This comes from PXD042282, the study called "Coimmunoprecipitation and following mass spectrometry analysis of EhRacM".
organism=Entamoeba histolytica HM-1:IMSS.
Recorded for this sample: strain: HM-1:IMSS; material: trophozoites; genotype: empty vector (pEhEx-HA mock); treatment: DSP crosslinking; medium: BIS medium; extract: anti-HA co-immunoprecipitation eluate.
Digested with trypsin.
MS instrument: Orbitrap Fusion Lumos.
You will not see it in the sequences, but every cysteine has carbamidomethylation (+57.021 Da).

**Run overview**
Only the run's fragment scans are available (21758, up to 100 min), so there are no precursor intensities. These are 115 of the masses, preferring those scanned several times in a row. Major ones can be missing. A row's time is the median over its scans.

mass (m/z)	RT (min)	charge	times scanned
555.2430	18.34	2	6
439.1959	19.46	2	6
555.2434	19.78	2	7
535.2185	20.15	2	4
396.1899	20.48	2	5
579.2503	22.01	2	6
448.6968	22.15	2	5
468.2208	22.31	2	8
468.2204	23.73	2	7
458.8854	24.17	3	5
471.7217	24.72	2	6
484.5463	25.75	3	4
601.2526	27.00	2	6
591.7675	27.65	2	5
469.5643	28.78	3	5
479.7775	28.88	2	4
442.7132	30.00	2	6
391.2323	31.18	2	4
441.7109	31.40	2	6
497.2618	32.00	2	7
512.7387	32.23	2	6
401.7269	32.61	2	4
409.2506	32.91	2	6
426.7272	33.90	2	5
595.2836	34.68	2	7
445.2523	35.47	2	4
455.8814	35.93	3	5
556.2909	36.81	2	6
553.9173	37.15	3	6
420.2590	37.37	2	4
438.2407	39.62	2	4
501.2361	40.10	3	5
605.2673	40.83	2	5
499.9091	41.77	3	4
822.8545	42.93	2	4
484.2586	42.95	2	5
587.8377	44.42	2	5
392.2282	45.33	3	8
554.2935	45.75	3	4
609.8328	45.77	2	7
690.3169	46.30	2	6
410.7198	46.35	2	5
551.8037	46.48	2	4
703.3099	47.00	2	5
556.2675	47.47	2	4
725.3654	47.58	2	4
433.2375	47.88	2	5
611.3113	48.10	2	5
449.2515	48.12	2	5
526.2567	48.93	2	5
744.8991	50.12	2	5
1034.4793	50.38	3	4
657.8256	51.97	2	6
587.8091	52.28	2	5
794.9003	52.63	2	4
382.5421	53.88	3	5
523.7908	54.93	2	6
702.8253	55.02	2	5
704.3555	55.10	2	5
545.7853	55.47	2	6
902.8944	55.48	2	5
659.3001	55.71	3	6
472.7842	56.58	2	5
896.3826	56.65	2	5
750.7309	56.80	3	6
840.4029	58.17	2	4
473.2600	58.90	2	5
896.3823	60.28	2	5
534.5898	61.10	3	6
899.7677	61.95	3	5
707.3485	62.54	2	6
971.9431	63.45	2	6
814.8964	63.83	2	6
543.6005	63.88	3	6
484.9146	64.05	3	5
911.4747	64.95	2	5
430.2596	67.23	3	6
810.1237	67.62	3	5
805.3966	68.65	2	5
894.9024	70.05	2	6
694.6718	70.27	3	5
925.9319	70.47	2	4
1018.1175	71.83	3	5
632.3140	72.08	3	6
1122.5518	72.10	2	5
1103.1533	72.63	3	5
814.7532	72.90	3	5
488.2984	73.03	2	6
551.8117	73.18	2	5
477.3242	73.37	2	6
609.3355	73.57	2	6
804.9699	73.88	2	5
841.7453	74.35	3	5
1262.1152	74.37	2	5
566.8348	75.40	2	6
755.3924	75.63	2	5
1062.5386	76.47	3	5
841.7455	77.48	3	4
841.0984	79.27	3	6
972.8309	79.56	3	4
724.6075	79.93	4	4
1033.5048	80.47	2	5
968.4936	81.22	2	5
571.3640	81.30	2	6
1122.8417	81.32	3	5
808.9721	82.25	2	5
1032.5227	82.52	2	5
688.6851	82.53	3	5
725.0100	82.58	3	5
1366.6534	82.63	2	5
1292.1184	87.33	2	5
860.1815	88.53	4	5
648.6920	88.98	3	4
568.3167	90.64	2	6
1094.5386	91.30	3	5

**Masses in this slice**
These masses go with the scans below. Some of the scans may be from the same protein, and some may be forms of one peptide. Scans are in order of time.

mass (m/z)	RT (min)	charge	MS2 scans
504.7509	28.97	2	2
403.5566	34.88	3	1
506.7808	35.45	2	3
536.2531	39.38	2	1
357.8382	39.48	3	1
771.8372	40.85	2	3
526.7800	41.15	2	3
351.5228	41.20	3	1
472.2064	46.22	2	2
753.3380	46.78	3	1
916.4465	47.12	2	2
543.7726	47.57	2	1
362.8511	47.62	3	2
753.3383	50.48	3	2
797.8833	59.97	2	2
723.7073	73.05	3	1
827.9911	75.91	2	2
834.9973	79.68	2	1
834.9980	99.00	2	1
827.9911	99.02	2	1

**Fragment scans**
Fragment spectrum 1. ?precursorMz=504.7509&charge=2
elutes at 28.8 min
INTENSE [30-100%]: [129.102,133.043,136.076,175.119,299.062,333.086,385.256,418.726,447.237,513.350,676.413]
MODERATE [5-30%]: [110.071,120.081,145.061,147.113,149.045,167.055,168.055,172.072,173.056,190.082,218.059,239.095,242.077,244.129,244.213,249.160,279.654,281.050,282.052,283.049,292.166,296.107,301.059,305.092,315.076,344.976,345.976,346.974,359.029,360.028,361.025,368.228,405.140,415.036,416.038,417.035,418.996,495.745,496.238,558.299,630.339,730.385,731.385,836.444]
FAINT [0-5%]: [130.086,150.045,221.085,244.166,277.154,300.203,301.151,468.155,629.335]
Potential peptides:
  N[Deamidated]GCYKPLR [99%]
Fragment matches:
  175.119 y1 +R
  385.256 y3 +PL
  513.350 y4 +K
  676.413 y5 +Y
  836.444 y6 +C
  418.726 y6++
  447.237 y7++ +G
  173.056 b2 +N[Deamidated]G
  333.086 b3 +C
  368.228 y3-NH3
  315.076 b3-H2O
  145.061 a2
  305.092 a3
  495.745 p-H2O++
  496.238 p-NH3++
  218.059 int. GC
  292.166 int. YK
  133.043 imm(C(cam))
  136.076 imm(Y)

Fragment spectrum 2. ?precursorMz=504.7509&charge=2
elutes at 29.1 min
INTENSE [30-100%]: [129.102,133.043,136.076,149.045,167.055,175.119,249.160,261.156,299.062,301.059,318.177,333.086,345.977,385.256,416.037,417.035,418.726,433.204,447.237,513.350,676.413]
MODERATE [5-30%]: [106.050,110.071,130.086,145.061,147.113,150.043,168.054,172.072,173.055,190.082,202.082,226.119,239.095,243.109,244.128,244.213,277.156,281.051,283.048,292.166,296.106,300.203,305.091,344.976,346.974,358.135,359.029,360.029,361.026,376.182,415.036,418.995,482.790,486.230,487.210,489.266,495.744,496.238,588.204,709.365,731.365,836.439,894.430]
The same precursor as scan 1 and at about the same time. Recurring here: that scan's b3, y1, y3, y4, y5, y6, y6++ and y7++.
Potential peptides:
  N[Deamidated]GCYKPLR [99%]
Fragment matches:
  175.119 y1 +R
  385.256 y3 +PL
  513.350 y4 +K
  676.413 y5 +Y
  836.439 y6 +C
  418.726 y6++
  447.237 y7++ +G
  173.055 b2 +N[Deamidated]G
  333.086 b3 +C
  145.061 a2
  305.091 a3
  495.744 p-H2O++
  496.238 p-NH3++
  133.043 imm(C(cam))
  136.076 imm(Y)

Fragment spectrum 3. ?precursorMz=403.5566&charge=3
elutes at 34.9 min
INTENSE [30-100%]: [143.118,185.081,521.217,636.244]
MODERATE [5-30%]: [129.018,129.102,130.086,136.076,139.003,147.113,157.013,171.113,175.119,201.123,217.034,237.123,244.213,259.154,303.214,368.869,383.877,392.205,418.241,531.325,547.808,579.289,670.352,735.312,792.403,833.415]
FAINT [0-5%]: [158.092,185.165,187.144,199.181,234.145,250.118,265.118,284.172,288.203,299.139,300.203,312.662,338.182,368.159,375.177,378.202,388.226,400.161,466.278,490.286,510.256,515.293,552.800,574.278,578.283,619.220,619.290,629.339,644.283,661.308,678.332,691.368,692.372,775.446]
Potential peptides:
  NYRPFLDKR [99%]
Fragment matches:
  175.119 y1 +R
  303.214 y2 +K
  418.241 y3 +D
  531.325 y4 +L
  775.446 y6 +PF
  388.226 y6++
  259.154 y6+++
  466.278 y7++ +R
  547.808 y8++ +Y
  678.332 b5
  158.092 y1-NH3
  661.308 b5-NH3
  250.118 a2
  136.076 imm(Y)

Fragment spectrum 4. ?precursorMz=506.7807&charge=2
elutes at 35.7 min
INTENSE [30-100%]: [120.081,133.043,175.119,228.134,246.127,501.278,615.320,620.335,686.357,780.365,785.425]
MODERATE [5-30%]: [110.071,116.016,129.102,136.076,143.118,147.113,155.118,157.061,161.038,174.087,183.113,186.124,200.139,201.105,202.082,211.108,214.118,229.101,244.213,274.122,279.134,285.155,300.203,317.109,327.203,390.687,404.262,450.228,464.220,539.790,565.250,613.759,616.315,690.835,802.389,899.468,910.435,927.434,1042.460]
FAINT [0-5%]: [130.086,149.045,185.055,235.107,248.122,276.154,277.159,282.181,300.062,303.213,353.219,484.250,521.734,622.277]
Potential peptides:
  INVANPATGR [99%]
Fragment matches:
  175.119 y1 +R
  501.278 y5
  615.320 y6 +N
  686.357 y7 +A
  785.425 y8 +V
  899.468 y9 +N
  228.134 b2 +IN
  327.203 b3 +V
  484.250 y5-NH3
  211.108 b2-NH3
  200.139 a2
  285.155 int. NVA
Probably co-isolated: CINSDFCDTTKR, 3+, precursor 506.22. Ions: b2 274.122, y2 303.213, y3 404.262, y5 620.335, y6 780.365, y7 927.434, y8 1042.460

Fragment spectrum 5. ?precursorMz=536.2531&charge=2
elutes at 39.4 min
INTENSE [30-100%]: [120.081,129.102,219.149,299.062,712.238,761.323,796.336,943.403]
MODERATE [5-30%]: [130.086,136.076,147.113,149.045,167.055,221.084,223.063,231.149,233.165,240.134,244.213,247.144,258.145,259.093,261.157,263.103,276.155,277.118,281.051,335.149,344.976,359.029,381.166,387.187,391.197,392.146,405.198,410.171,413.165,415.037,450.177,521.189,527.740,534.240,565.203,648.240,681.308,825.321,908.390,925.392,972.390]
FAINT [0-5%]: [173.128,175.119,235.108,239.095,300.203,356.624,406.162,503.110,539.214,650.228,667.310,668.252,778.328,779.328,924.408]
Potential peptides:
  KFDFEEEK [99%]
Fragment matches:
  147.113 y1 +K
  276.155 y2 +E
  405.198 y3 +E
  534.240 y4 +E
  681.308 y5 +F
  943.403 y7 +FD
  391.197 b3 +KFD
  667.310 b5 +FE
  925.392 b7 +EE
  129.102 y1-H2O
  130.086 y1-NH3
  258.145 y2-H2O
  387.187 y3-H2O
  779.328 b6-NH3
  527.740 p-NH3++
  392.146 int. DFE
  406.162 int. FEE
  410.171 int. FDF
  521.189 int. DFEE
  539.214 int. FDFE
  120.081 imm(F)
Probably co-isolated: VFIM[Oxidation]DDCR, 2+, precursor 536.23. Ions: y1 175.119, b2 247.144, y2 335.149, y3 450.177, y4 565.203, y5 712.238, y6 825.321, y7 972.390

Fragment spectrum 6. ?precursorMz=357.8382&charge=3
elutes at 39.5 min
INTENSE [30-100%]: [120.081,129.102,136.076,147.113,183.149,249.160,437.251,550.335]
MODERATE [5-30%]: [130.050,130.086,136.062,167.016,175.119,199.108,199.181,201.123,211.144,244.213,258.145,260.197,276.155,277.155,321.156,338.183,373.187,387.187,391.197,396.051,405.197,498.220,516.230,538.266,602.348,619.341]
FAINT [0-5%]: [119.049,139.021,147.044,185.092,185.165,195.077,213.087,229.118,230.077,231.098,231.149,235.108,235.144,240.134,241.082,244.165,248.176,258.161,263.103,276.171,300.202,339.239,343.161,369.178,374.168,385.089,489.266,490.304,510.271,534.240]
Same neutral mass as scan 5, at another charge and at about the same time. Recurring here: scan 5's b3, y1, y2, y3 and y4.
Potential peptides:
  KFDFEEEK [99%]
Fragment matches:
  147.113 y1 +K
  276.155 y2 +E
  405.197 y3 +E
  534.240 y4 +E
  276.171 b2 +KF
  391.197 b3 +D
  538.266 b4 +F
  129.102 y1-H2O
  130.086 y1-NH3
  258.145 y2-H2O
  387.187 y3-H2O
  516.230 y4-H2O
  258.161 b2-H2O
  373.187 b3-H2O
  374.168 b3-NH3
  248.176 a2
  510.271 a4
  120.081 imm(F)

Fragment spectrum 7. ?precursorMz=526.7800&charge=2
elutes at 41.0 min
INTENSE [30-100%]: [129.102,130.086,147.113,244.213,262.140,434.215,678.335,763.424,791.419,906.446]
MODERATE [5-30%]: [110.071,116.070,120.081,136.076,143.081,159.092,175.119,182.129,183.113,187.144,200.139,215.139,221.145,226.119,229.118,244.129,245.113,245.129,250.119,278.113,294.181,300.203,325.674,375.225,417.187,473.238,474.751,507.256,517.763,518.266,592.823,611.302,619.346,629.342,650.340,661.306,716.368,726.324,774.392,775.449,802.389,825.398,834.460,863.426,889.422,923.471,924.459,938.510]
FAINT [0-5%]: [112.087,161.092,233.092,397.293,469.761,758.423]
Relative to scan 3, the neutral mass is about 156.10 Da lighter. The peaks in common include scan 3's b5. Moved by the same mass, divided by the ion's charge: scan 3's y2 to 147.113 (y1 here), y3 to 262.140 (y2 here), y4 to 375.225 (y3 here), y6 to 619.346 (y5 here), y8++ to 469.761 (y7++ here).
Potential peptides:
  NYRPFLDK [99%]
Fragment matches:
  147.113 y1 +K
  262.140 y2 +D
  375.225 y3 +L
  619.346 y5 +PF
  775.449 y6 +R
  938.510 y7 +Y
  469.761 y7++
  278.113 b2 +NY
  434.215 b3 +R
  678.335 b5 +PF
  791.419 b6 +L
  906.446 b7 +D
  129.102 y1-H2O
  130.086 y1-NH3
  244.129 y2-H2O
  245.113 y2-NH3
  758.423 y6-NH3
  417.187 b3-NH3
  661.306 b5-NH3
  774.392 b6-NH3
  889.422 b7-NH3
  250.119 a2
  650.340 a5
  763.424 a6
  518.266 p-NH3++
  229.118 int. LD
  245.129 int. PF
  473.238 int. PFLD
  112.087 imm(R-NH3)
  120.081 imm(F)
  136.076 imm(Y)

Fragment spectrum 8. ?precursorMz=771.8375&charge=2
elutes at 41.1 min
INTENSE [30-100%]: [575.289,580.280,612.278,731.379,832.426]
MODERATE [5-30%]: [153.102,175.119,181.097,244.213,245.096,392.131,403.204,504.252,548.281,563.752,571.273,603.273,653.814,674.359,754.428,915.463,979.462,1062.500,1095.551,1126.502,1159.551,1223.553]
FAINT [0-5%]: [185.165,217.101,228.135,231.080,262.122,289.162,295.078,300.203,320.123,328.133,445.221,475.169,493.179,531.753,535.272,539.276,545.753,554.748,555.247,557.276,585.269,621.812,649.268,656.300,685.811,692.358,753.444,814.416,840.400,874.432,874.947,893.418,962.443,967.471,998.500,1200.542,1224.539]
Potential peptides:
  DGFPM[Oxidation]M[Oxidation]TGVATNNR [99%]
Fragment matches:
  175.119 y1 +R
  289.162 y2 +N
  403.204 y3 +N
  504.252 y4 +T
  575.289 y5 +A
  674.359 y6 +V
  731.379 y7 +G
  832.426 y8 +T
  979.462 y9 +M[Oxidation]
  1126.502 y10 +M[Oxidation]
  563.752 y10++
  1223.553 y11 +P
  612.278 y11++
  685.811 y12++ +F
  320.123 b3 +DGF
  557.276 y5-H2O
  814.416 y8-H2O
  915.463 y9-CH4SO
  962.443 y9-NH3
  1062.500 y10-CH4SO
  531.753 y10-CH4SO++
  554.748 y10-H2O++
  1159.551 y11-CH4SO
  580.280 y11-CH4SO++
  603.273 y11-H2O++
  653.814 y12-CH4SO++
  217.101 int. PM[Oxidation]-CO
  228.135 int. GVA
  245.096 int. PM[Oxidation]
  295.078 int. M[Oxidation]M[Oxidation]
  392.131 int. PM[Oxidation]M[Oxidation]
  493.179 int. PM[Oxidation]M[Oxidation]T
  649.268 int. PM[Oxidation]M[Oxidation]TGV
  555.247 y10-H2O++ isotope

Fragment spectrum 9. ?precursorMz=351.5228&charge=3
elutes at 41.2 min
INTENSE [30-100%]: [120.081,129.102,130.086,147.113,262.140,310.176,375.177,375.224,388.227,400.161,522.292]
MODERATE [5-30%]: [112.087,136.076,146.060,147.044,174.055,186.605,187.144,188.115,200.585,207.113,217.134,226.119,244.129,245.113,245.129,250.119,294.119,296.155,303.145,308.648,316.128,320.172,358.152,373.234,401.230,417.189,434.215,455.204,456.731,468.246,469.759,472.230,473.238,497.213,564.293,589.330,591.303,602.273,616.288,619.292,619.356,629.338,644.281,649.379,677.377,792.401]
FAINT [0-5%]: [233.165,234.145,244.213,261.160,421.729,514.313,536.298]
The same neutral mass as scan 7, at another charge and at about the same time. Recurring here: that scan's b3, y1, y2, y3 and y7++.
Potential peptides:
  NYRPFLDK [99%]
Fragment matches:
  147.113 y1 +K
  262.140 y2 +D
  375.224 y3 +L
  188.115 y3++
  522.292 y4 +F
  310.176 y5++ +P
  388.227 y6++ +R
  469.759 y7++ +Y
  434.215 b3 +NYR
  129.102 y1-H2O
  130.086 y1-NH3
  244.129 y2-H2O
  245.113 y2-NH3
  417.189 b3-NH3
  250.119 a2
  217.134 int. PF-CO
  233.165 int. FL-CO
  245.129 int. PF
  261.160 int. FL
  320.172 int. YR
  401.230 int. RPF
  473.238 int. PFLD
  514.313 int. RPFL
  564.293 int. YRPF
  112.087 imm(R-NH3)
  120.081 imm(F)
  136.076 imm(Y)

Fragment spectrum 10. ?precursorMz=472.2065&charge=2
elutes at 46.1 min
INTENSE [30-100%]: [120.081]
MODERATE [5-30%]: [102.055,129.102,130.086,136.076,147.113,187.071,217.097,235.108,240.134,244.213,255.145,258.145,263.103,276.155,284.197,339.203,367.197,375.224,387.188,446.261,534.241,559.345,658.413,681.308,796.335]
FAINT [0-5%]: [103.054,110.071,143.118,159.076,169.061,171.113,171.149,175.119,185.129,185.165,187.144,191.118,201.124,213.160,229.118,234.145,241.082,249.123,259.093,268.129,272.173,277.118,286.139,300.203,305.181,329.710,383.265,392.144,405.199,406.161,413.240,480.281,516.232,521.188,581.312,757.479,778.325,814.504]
Compared with scan 5, the neutral mass is about 128.09 Da lighter. Shared peaks include scan 5's y1, y2, y3, y4 and y5. Shifted by that mass: scan 5's b3 to 263.103 (b2 here).
Potential peptides:
  FDFEEEK [99%]
Fragment matches:
  147.113 y1 +K
  276.155 y2 +E
  405.199 y3 +E
  534.241 y4 +E
  681.308 y5 +F
  796.335 y6 +D
  263.103 b2 +FD
  129.102 y1-H2O
  130.086 y1-NH3
  258.145 y2-H2O
  387.188 y3-H2O
  516.232 y4-H2O
  778.325 y6-H2O
  235.108 a2
  241.082 int. EE-H2O
  249.123 int. FE-CO
  259.093 int. EE
  277.118 int. FE
  392.144 int. DFE
  406.161 int. FEE
  521.188 int. DFEE
  102.055 imm(E)
  120.081 imm(F)
Probably co-isolated: EGVVLAVEK, 2+, precursor 472.28. Ions: b2 187.071, b3 286.139, y3 375.224, y4 446.261, y5 559.345, y6 658.413, y7 757.479, y8 814.504

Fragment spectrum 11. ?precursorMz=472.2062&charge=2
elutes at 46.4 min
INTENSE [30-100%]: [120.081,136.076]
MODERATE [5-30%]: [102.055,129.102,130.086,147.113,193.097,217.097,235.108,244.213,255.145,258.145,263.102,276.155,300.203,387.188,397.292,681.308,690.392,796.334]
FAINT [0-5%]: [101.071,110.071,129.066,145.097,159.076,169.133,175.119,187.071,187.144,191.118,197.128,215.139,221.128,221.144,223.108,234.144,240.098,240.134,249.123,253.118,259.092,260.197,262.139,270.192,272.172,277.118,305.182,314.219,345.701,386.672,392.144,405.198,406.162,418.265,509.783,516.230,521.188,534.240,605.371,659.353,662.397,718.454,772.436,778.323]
The same precursor as scan 10 and at about the same time. Shared peaks include that scan's b2, y1, y2, y3, y4, y5 and y6.
Potential peptides:
  FDFEEEK [99%]
Fragment matches:
  147.113 y1 +K
  276.155 y2 +E
  405.198 y3 +E
  534.240 y4 +E
  681.308 y5 +F
  796.334 y6 +D
  263.102 b2 +FD
  129.102 y1-H2O
  130.086 y1-NH3
  258.145 y2-H2O
  387.188 y3-H2O
  516.230 y4-H2O
  778.323 y6-H2O
  235.108 a2
  249.123 int. FE-CO
  259.092 int. EE
  277.118 int. FE
  392.144 int. DFE
  406.162 int. FEE
  521.188 int. DFEE
  102.055 imm(E)
  120.081 imm(F)

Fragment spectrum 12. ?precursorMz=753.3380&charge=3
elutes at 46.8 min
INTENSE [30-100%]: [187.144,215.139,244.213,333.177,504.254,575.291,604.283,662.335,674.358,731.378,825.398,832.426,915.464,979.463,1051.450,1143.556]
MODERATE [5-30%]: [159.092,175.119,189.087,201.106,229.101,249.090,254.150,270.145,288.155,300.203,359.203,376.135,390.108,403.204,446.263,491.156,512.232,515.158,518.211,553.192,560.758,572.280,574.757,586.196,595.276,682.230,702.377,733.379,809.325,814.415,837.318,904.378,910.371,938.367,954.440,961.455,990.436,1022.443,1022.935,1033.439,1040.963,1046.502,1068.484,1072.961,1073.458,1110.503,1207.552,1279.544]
Against scan 8, this peptide measures about 715.33 Da heavier. Recurring here: that scan's y1, y3, y4, y5, y6, y7, y8 and y9.
Potential peptides:
  ITGGCDKDGFPMM[Oxidation]TGVATNNR [99%]
Fragment matches:
  175.119 y1 +R
  403.204 y3 +NN
  504.254 y4 +T
  575.291 y5 +A
  674.358 y6 +V
  731.378 y7 +G
  832.426 y8 +T
  979.463 y9 +M[Oxidation]
  1110.503 y10 +M
  1207.552 y11 +P
  604.283 y11++
  1022.443 y19++
  1072.961 y20++ +T
  215.139 b2 +IT
  904.378 b9
  1051.450 b10 +F
  574.757 b11++ +P
  1279.544 b12 +M
  814.415 y8-H2O
  915.464 y9-CH4SO
  961.455 y9-H2O
  1046.502 y10-CH4SO
  1143.556 y11-CH4SO
  572.280 y11-CH4SO++
  595.276 y11-H2O++
  990.436 y19-CH4SO++
  1040.963 y20-CH4SO++
  254.150 b3-H2O
  1033.439 b10-H2O
  187.144 a2
  201.106 int. PM-CO
  229.101 int. PM
  249.090 int. M[Oxidation]T
  376.135 int. PMM[Oxidation]
  390.108 int. GGCD
  1022.935 y19++ isotope
  1073.458 y20++ isotope

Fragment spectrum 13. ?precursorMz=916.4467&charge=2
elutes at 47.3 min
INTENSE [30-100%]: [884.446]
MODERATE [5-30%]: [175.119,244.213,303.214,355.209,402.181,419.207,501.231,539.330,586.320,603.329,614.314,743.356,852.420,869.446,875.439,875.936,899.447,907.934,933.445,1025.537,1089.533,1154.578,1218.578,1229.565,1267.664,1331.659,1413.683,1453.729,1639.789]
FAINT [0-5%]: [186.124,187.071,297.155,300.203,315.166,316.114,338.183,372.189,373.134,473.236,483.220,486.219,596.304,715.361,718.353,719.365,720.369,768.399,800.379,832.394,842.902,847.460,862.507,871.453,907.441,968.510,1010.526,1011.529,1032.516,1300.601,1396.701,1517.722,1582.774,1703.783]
Potential peptides:
  KGEGEIEGVTNDALPM[Oxidation]R [99%]
Fragment matches:
  175.119 y1 +R
  419.207 y3 +PM[Oxidation]
  603.329 y5 +AL
  718.353 y6 +D
  832.394 y7 +N
  933.445 y8 +T
  1032.516 y9 +V
  1089.533 y10 +G
  1218.578 y11 +E
  1331.659 y12 +I
  1517.722 y14 +GE
  1703.783 y16 +GE
  186.124 b2 +KG
  315.166 b3 +E
  372.189 b4 +G
  501.231 b5 +E
  614.314 b6 +I
  743.356 b7 +E
  800.379 b8 +G
  899.447 b9 +V
  1229.565 b12 +TND
  1300.601 b13 +A
  1413.683 b14 +L
  355.209 y3-CH4SO
  402.181 y3-NH3
  539.330 y5-CH4SO
  768.399 y7-CH4SO
  869.446 y8-CH4SO
  968.510 y9-CH4SO
  1025.537 y10-CH4SO
  1154.578 y11-CH4SO
  1267.664 y12-CH4SO
  1396.701 y13-CH4SO
  1453.729 y14-CH4SO
  1582.774 y15-CH4SO
  1639.789 y16-CH4SO
  297.155 b3-H2O
  483.220 b5-H2O
  596.304 b6-H2O
  473.236 a5
  586.320 a6
  715.361 a7
  871.453 a9
  884.446 p-CH4SO++
  907.441 p-H2O++
  907.934 p-NH3++
  187.071 int. GE
  316.114 int. EGE
  373.134 int. GEGE

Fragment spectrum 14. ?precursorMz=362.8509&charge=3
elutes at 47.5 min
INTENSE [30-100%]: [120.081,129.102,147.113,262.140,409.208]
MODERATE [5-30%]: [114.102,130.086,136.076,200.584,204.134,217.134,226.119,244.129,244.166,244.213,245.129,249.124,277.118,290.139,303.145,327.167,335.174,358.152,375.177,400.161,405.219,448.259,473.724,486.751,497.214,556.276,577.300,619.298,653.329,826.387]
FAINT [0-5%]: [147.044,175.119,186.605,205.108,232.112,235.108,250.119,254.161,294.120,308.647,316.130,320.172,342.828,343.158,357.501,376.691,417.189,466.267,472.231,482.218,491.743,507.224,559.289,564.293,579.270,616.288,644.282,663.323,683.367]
Potential peptides:
  NYRPFFDK [99%]
Fragment matches:
  147.113 y1 +K
  262.140 y2 +D
  409.208 y3 +F
  205.108 y3++
  556.276 y4 +F
  653.329 y5 +P
  327.167 y5++
  405.219 y6++ +R
  486.751 y7++ +Y
  129.102 y1-H2O
  130.086 y1-NH3
  244.129 y2-H2O
  417.189 b3-NH3
  250.119 a2
  217.134 int. PF-CO
  245.129 int. PF
  254.161 int. RP
  320.172 int. YR
  507.224 int. PFFD
  564.293 int. YRPF
  120.081 imm(F)
  136.076 imm(Y)

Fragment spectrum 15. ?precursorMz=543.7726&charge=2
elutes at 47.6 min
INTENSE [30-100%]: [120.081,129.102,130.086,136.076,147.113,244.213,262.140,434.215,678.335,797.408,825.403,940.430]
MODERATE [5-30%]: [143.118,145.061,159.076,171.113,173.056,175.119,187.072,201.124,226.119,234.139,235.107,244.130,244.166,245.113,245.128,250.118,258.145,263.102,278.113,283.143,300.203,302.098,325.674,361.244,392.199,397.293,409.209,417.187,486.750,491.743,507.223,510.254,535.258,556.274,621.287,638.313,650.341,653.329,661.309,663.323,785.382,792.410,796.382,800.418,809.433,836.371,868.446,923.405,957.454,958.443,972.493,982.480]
The same neutral mass as scan 14, at another charge and at about the same time. Recurring here: that scan's y1, y2, y3, y4, y5 and y7++.
Potential peptides:
  NYRPFFDK [99%]
Fragment matches:
  147.113 y1 +K
  262.140 y2 +D
  409.209 y3 +F
  556.274 y4 +F
  653.329 y5 +P
  809.433 y6 +R
  972.493 y7 +Y
  486.750 y7++
  278.113 b2 +NY
  434.215 b3 +R
  678.335 b5 +PF
  825.403 b6 +F
  940.430 b7 +D
  129.102 y1-H2O
  130.086 y1-NH3
  244.130 y2-H2O
  245.113 y2-NH3
  792.410 y6-NH3
  417.187 b3-NH3
  661.309 b5-NH3
  923.405 b7-NH3
  250.118 a2
  650.341 a5
  797.408 a6
  535.258 p-NH3++
  235.107 int. FD-CO
  245.128 int. PF
  263.102 int. FD
  392.199 int. PFF
  507.223 int. PFFD
  120.081 imm(F)
  136.076 imm(Y)

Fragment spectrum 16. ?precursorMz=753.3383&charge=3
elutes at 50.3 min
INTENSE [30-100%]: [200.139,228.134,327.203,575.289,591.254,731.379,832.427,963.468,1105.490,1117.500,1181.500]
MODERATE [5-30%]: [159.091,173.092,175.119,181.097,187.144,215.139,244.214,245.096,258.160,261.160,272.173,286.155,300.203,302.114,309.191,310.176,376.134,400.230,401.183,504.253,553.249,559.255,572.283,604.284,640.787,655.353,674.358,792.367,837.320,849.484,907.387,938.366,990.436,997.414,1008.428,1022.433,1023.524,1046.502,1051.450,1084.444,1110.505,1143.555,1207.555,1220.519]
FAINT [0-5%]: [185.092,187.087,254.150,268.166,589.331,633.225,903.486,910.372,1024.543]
The same precursor as scan 12, but 4 min later. A modification may sit on another residue here, which would move the fragments between the two sites. Shared peaks include scan 12's y5, y6, y7, y8, y10, y11, y11++ and y19++.
Potential peptides:
  ITGGCDKDGFPM[Oxidation]MTGVATNNR [95%]
Fragment matches:
  175.119 y1 +R
  504.253 y4 +TNN
  575.289 y5 +A
  674.358 y6 +V
  731.379 y7 +G
  832.427 y8 +T
  963.468 y9 +M
  1110.505 y10 +M[Oxidation]
  1207.555 y11 +P
  604.284 y11++
  1022.433 y19++
  215.139 b2 +IT
  1051.450 b10
  1046.502 y10-CH4SO
  1143.555 y11-CH4SO
  572.283 y11-CH4SO++
  990.436 y19-CH4SO++
  254.150 b3-H2O
  187.144 a2
  228.134 int. GVA
  376.134 int. PM[Oxidation]M

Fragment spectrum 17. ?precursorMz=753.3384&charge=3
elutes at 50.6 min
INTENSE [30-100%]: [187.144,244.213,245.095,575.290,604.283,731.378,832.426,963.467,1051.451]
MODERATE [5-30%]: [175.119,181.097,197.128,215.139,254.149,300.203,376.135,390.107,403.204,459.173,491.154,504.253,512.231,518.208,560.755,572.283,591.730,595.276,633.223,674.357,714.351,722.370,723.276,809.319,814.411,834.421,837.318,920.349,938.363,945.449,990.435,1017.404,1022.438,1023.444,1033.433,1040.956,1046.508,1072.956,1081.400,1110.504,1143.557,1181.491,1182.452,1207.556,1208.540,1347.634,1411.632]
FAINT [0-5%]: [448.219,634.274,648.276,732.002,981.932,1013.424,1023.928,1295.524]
Same precursor as scan 16 and at about the same time. The peaks in common include that scan's y6, y7, y8, y9, y10, y11, y11++ and y19++.
Potential peptides:
  ITGGCDKDGFPM[Oxidation]MTGVATNNR [99%]
Fragment matches:
  175.119 y1 +R
  403.204 y3 +NN
  504.253 y4 +T
  575.290 y5 +A
  674.357 y6 +V
  731.378 y7 +G
  832.426 y8 +T
  963.467 y9 +M
  1110.504 y10 +M[Oxidation]
  1207.556 y11 +P
  604.283 y11++
  1022.438 y19++
  1072.956 y20++ +T
  215.139 b2 +IT
  1051.451 b10
  648.276 b12++ +PM[Oxidation]
  714.351 y7-NH3
  814.411 y8-H2O
  945.449 y9-H2O
  1046.508 y10-CH4SO
  1143.557 y11-CH4SO
  572.283 y11-CH4SO++
  595.276 y11-H2O++
  990.435 y19-CH4SO++
  1013.424 y19-H2O++
  1040.956 y20-CH4SO++
  197.128 b2-H2O
  254.149 b3-H2O
  1033.433 b10-H2O
  187.144 a2
  732.002 p-CH4SO+++
  245.095 int. PM[Oxidation]
  376.135 int. PM[Oxidation]M
  390.107 int. GGCD
  448.219 int. KDGF

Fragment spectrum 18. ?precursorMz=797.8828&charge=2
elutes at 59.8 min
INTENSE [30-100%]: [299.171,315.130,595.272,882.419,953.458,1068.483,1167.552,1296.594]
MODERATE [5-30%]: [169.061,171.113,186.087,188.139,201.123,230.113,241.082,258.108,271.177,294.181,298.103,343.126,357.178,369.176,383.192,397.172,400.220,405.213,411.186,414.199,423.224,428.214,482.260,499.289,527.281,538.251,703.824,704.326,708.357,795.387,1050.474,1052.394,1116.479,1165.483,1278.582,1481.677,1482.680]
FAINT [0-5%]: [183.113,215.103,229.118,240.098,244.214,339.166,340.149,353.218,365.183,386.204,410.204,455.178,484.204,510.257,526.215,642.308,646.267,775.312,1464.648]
Potential peptides:
  IGQEVDASSLGDEFK [99%]
Fragment matches:
  294.181 y2 +FK
  423.224 y3 +E
  538.251 y4 +D
  595.272 y5 +G
  708.357 y6 +L
  795.387 y7 +S
  882.419 y8 +S
  953.458 y9 +A
  1068.483 y10 +D
  1167.552 y11 +V
  1296.594 y12 +E
  1481.677 y14 +GQ
  171.113 b2 +IG
  299.171 b3 +Q
  428.214 b4 +E
  527.281 b5 +V
  642.308 b6 +D
  405.213 y3-H2O
  1050.474 y10-H2O
  1278.582 y12-H2O
  703.824 y13-H2O++
  1464.648 y14-NH3
  410.204 b4-H2O
  411.186 b4-NH3
  510.257 b5-NH3
  271.177 a3
  400.220 a4
  499.289 a5
  183.113 int. SL-H2O
  186.087 int. GQ
  201.123 int. SL
  215.103 int. VD
  229.118 int. EV
  230.113 int. QE-CO
  240.098 int. QE-H2O
  258.108 int. QE
  315.130 int. GQE
  339.166 int. QEV-H2O
  357.178 int. QEV
  414.199 int. GQEV
  704.326 y13-H2O++ isotope
  1482.680 y14 isotope

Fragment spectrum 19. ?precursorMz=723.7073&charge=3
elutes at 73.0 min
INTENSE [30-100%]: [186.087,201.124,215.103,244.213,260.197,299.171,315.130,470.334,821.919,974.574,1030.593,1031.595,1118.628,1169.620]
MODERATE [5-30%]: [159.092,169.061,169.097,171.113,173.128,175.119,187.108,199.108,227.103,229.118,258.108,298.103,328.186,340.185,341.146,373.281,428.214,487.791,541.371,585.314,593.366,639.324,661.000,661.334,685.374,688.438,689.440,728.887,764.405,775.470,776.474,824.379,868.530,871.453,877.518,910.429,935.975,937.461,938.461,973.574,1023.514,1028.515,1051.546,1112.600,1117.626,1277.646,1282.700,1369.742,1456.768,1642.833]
Against scan 18, this peptide measures about 574.35 Da heavier. The peaks in common include scan 18's b2, b3 and b4. Shifted by that mass: that scan's y2 to 868.530 (y7 here), y4 to 1112.600 (y9 here), y5 to 1169.620 (y10 here), y6 to 1282.700 (y11 here), y7 to 1369.742 (y12 here).
Potential peptides:
  IGQEVDASSLGDEFKGYILK [99%]
Fragment matches:
  260.197 y2 +LK
  373.281 y3 +I
  593.366 y5 +GY
  868.530 y7 +FK
  1112.600 y9 +DE
  1169.620 y10 +G
  585.314 y10++
  1282.700 y11 +L
  1369.742 y12 +S
  685.374 y12++
  1456.768 y13 +S
  728.887 y13++
  764.405 y14++ +A
  1642.833 y15 +D
  821.919 y15++
  871.453 y16++ +V
  935.975 y17++ +E
  1028.515 y19++ +GQ
  171.113 b2 +IG
  299.171 b3 +Q
  428.214 b4 +E
  315.130 int. GQE
Probably co-isolated: VDLSGPTSFAPLIK, 2+, precursor 722.91. Ions: b2 215.103, b3 328.186, y4 470.334, y5 541.371, y6 688.438, y7 775.470, y9 973.574, y10 1030.593, y11 1117.626

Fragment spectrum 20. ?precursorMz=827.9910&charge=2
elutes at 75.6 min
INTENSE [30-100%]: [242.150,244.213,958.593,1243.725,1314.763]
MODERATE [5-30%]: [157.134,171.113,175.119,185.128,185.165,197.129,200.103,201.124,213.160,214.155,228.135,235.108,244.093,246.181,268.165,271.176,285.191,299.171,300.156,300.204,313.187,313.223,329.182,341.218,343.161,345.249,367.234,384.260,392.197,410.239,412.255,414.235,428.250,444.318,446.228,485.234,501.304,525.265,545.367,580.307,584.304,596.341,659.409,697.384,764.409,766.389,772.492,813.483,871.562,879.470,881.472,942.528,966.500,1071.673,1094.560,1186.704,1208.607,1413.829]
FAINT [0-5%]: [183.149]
Potential peptides:
  GAIVAGDISVLNTVVVK [99%]
Fragment matches:
  246.181 y2 +VK
  345.249 y3 +V
  444.318 y4 +V
  545.367 y5 +T
  659.409 y6 +N
  772.492 y7 +L
  871.562 y8 +V
  958.593 y9 +S
  1071.673 y10 +I
  1186.704 y11 +D
  1243.725 y12 +G
  1314.763 y13 +A
  1413.829 y14 +V
  242.150 b3 +GAI
  341.218 b4 +V
  412.255 b5 +A
  584.304 b7 +GD
  697.384 b8 +I
  214.155 a3
  313.223 a4
  384.260 a5
  171.113 int. VA
  185.165 int. IV-CO
  201.124 int. IS
  213.160 int. IV
  228.135 int. LN
  244.093 int. AGD
  329.182 int. LNT
  343.161 int. VAGD
  414.235 int. SVLN
  428.250 int. VLNT
Probably co-isolated: LADFNQSIWYIER, 2+, precursor 827.92. Ions: y1 175.119, b2 185.128, b3 300.156, y4 580.307, y5 766.389, y6 879.470, y7 966.500, y8 1094.560, y9 1208.607

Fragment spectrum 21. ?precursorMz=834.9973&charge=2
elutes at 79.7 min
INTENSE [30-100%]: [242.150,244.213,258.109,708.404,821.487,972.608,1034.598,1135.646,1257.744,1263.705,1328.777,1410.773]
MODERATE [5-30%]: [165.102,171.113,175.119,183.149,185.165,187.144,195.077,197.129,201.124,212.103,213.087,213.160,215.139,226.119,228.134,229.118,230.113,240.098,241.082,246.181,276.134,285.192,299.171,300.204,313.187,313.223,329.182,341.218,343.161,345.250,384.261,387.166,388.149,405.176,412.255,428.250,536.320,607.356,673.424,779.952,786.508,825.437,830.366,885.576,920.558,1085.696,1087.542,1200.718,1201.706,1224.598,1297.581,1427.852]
Potential peptides:
  GAIVAGDISVLNTIVVK [99%]
Fragment matches:
  246.181 y2 +VK
  345.250 y3 +V
  673.424 y6 +NTI
  786.508 y7 +L
  885.576 y8 +V
  972.608 y9 +S
  1085.696 y10 +I
  1200.718 y11 +D
  1257.744 y12 +G
  1328.777 y13 +A
  1427.852 y14 +V
  242.150 b3 +GAI
  341.218 b4 +V
  412.255 b5 +A
  313.223 a4
  384.261 a5
  228.134 int. VAG
  329.182 int. LNT
  343.161 int. VAGD
  428.250 int. VLNT
Probably co-isolated: QEFQTNVLTATLFR, 2+, precursor 834.44. Ions: y1 175.119, b2 258.109, b3 405.176, y4 536.320, y5 607.356, y6 708.404, y7 821.487, y8 920.558, y9 1034.598, y10 1135.646, y11 1263.705, y12 1410.773

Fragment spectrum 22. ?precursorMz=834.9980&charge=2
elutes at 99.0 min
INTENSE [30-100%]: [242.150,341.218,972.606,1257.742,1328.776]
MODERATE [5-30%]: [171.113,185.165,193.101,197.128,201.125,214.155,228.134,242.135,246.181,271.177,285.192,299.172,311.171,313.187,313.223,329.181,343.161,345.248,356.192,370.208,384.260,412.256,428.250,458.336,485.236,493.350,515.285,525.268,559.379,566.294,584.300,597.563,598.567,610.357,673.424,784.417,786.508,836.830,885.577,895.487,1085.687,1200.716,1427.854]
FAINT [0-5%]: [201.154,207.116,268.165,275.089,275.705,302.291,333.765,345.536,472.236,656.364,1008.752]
The same precursor as scan 21, but 19 min later. The peaks in common include that scan's y7, y8, y9, y10, y11, y12, y13 and y14.
Potential peptides:
  GAIVAGDISVLNTIVVK [99%]
Fragment matches:
  246.181 y2 +VK
  345.248 y3 +V
  458.336 y4 +I
  559.379 y5 +T
  673.424 y6 +N
  786.508 y7 +L
  885.577 y8 +V
  972.606 y9 +S
  1085.687 y10 +I
  1200.716 y11 +D
  1257.742 y12 +G
  1328.776 y13 +A
  1427.854 y14 +V
  242.150 b3 +GAI
  341.218 b4 +V
  412.256 b5 +A
  584.300 b7 +GD
  784.417 b9 +IS
  566.294 b7-H2O
  214.155 a3
  313.223 a4
  384.260 a5
  171.113 int. VA
  201.125 int. IS
  228.134 int. LN
  311.171 int. LNT-H2O
  329.181 int. LNT
  343.161 int. VAGD
  428.250 int. VLNT

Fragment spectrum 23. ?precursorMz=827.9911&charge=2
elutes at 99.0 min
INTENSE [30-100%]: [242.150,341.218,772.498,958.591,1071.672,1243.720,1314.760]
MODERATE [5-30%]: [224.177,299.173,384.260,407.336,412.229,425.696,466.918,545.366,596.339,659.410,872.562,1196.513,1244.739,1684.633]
Same precursor as scan 20, but 23 min later. Recurring here: scan 20's b4, y5, y6, y7, y9, y10, y12 and y13.
Potential peptides:
  GAIVAGDISVLNTVVVK [99%]
Fragment matches:
  545.366 y5
  659.410 y6 +N
  772.498 y7 +L
  958.591 y9 +SV
  1071.672 y10 +I
  1243.720 y12 +GD
  1314.760 y13 +A
  242.150 b3 +GAI
  341.218 b4 +V

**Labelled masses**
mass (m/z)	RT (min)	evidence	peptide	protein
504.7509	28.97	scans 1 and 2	N[Deamidated]GCYKPLR	40S ribosomal protein S6 (B1N442)
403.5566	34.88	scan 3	NYRPFLDKR	40S ribosomal protein S6 (B1N442)
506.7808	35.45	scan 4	INVANPATGR	40S ribosomal protein S6 (B1N442)
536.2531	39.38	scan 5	KFDFEEEK	40S ribosomal protein S6 (B1N442)
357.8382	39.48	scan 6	KFDFEEEK	40S ribosomal protein S6 (B1N442)
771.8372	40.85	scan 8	DGFPM[Oxidation]M[Oxidation]TGVATNNR	40S ribosomal protein S6 (B1N442)
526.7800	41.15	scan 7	NYRPFLDK	40S ribosomal protein S6 (B1N442)
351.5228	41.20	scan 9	NYRPFLDK	40S ribosomal protein S6 (B1N442)
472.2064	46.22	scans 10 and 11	FDFEEEK	40S ribosomal protein S6 (B1N442)
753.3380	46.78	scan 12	ITGGCDKDGFPMM[Oxidation]TGVATNNR	40S ribosomal protein S6 (B1N442)
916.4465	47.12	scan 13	KGEGEIEGVTNDALPM[Oxidation]R	40S ribosomal protein S6 (B1N442)
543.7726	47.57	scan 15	NYRPFFDK	a variant or close relative of 40S ribosomal protein S6 (B1N442)
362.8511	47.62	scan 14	NYRPFFDK	a variant or close relative of 40S ribosomal protein S6 (B1N442)
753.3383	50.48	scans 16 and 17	ITGGCDKDGFPM[Oxidation]MTGVATNNR	40S ribosomal protein S6 (B1N442)
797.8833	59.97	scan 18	IGQEVDASSLGDEFK	40S ribosomal protein S6 (B1N442)
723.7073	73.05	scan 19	IGQEVDASSLGDEFKGYILK	40S ribosomal protein S6 (B1N442)
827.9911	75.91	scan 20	GAIVAGDISVLNTVVVK	40S ribosomal protein S6 (B1N442)
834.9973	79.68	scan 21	GAIVAGDISVLNTIVVK	a variant or close relative of 40S ribosomal protein S6 (B1N442)
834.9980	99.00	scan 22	GAIVAGDISVLNTIVVK	a variant or close relative of 40S ribosomal protein S6 (B1N442)
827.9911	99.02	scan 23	GAIVAGDISVLNTVVVK	40S ribosomal protein S6 (B1N442)

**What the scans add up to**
- Scans 1, 2, 3, 4, 5, 6, 7, 8, 9, 10, 11, 12, 13, 14, 15, 16, 17, 18, 19, 20, 21, 22 and 23: 14 peptides of 40S ribosomal protein S6 (EHI_199990, B1N442) or of its close relatives.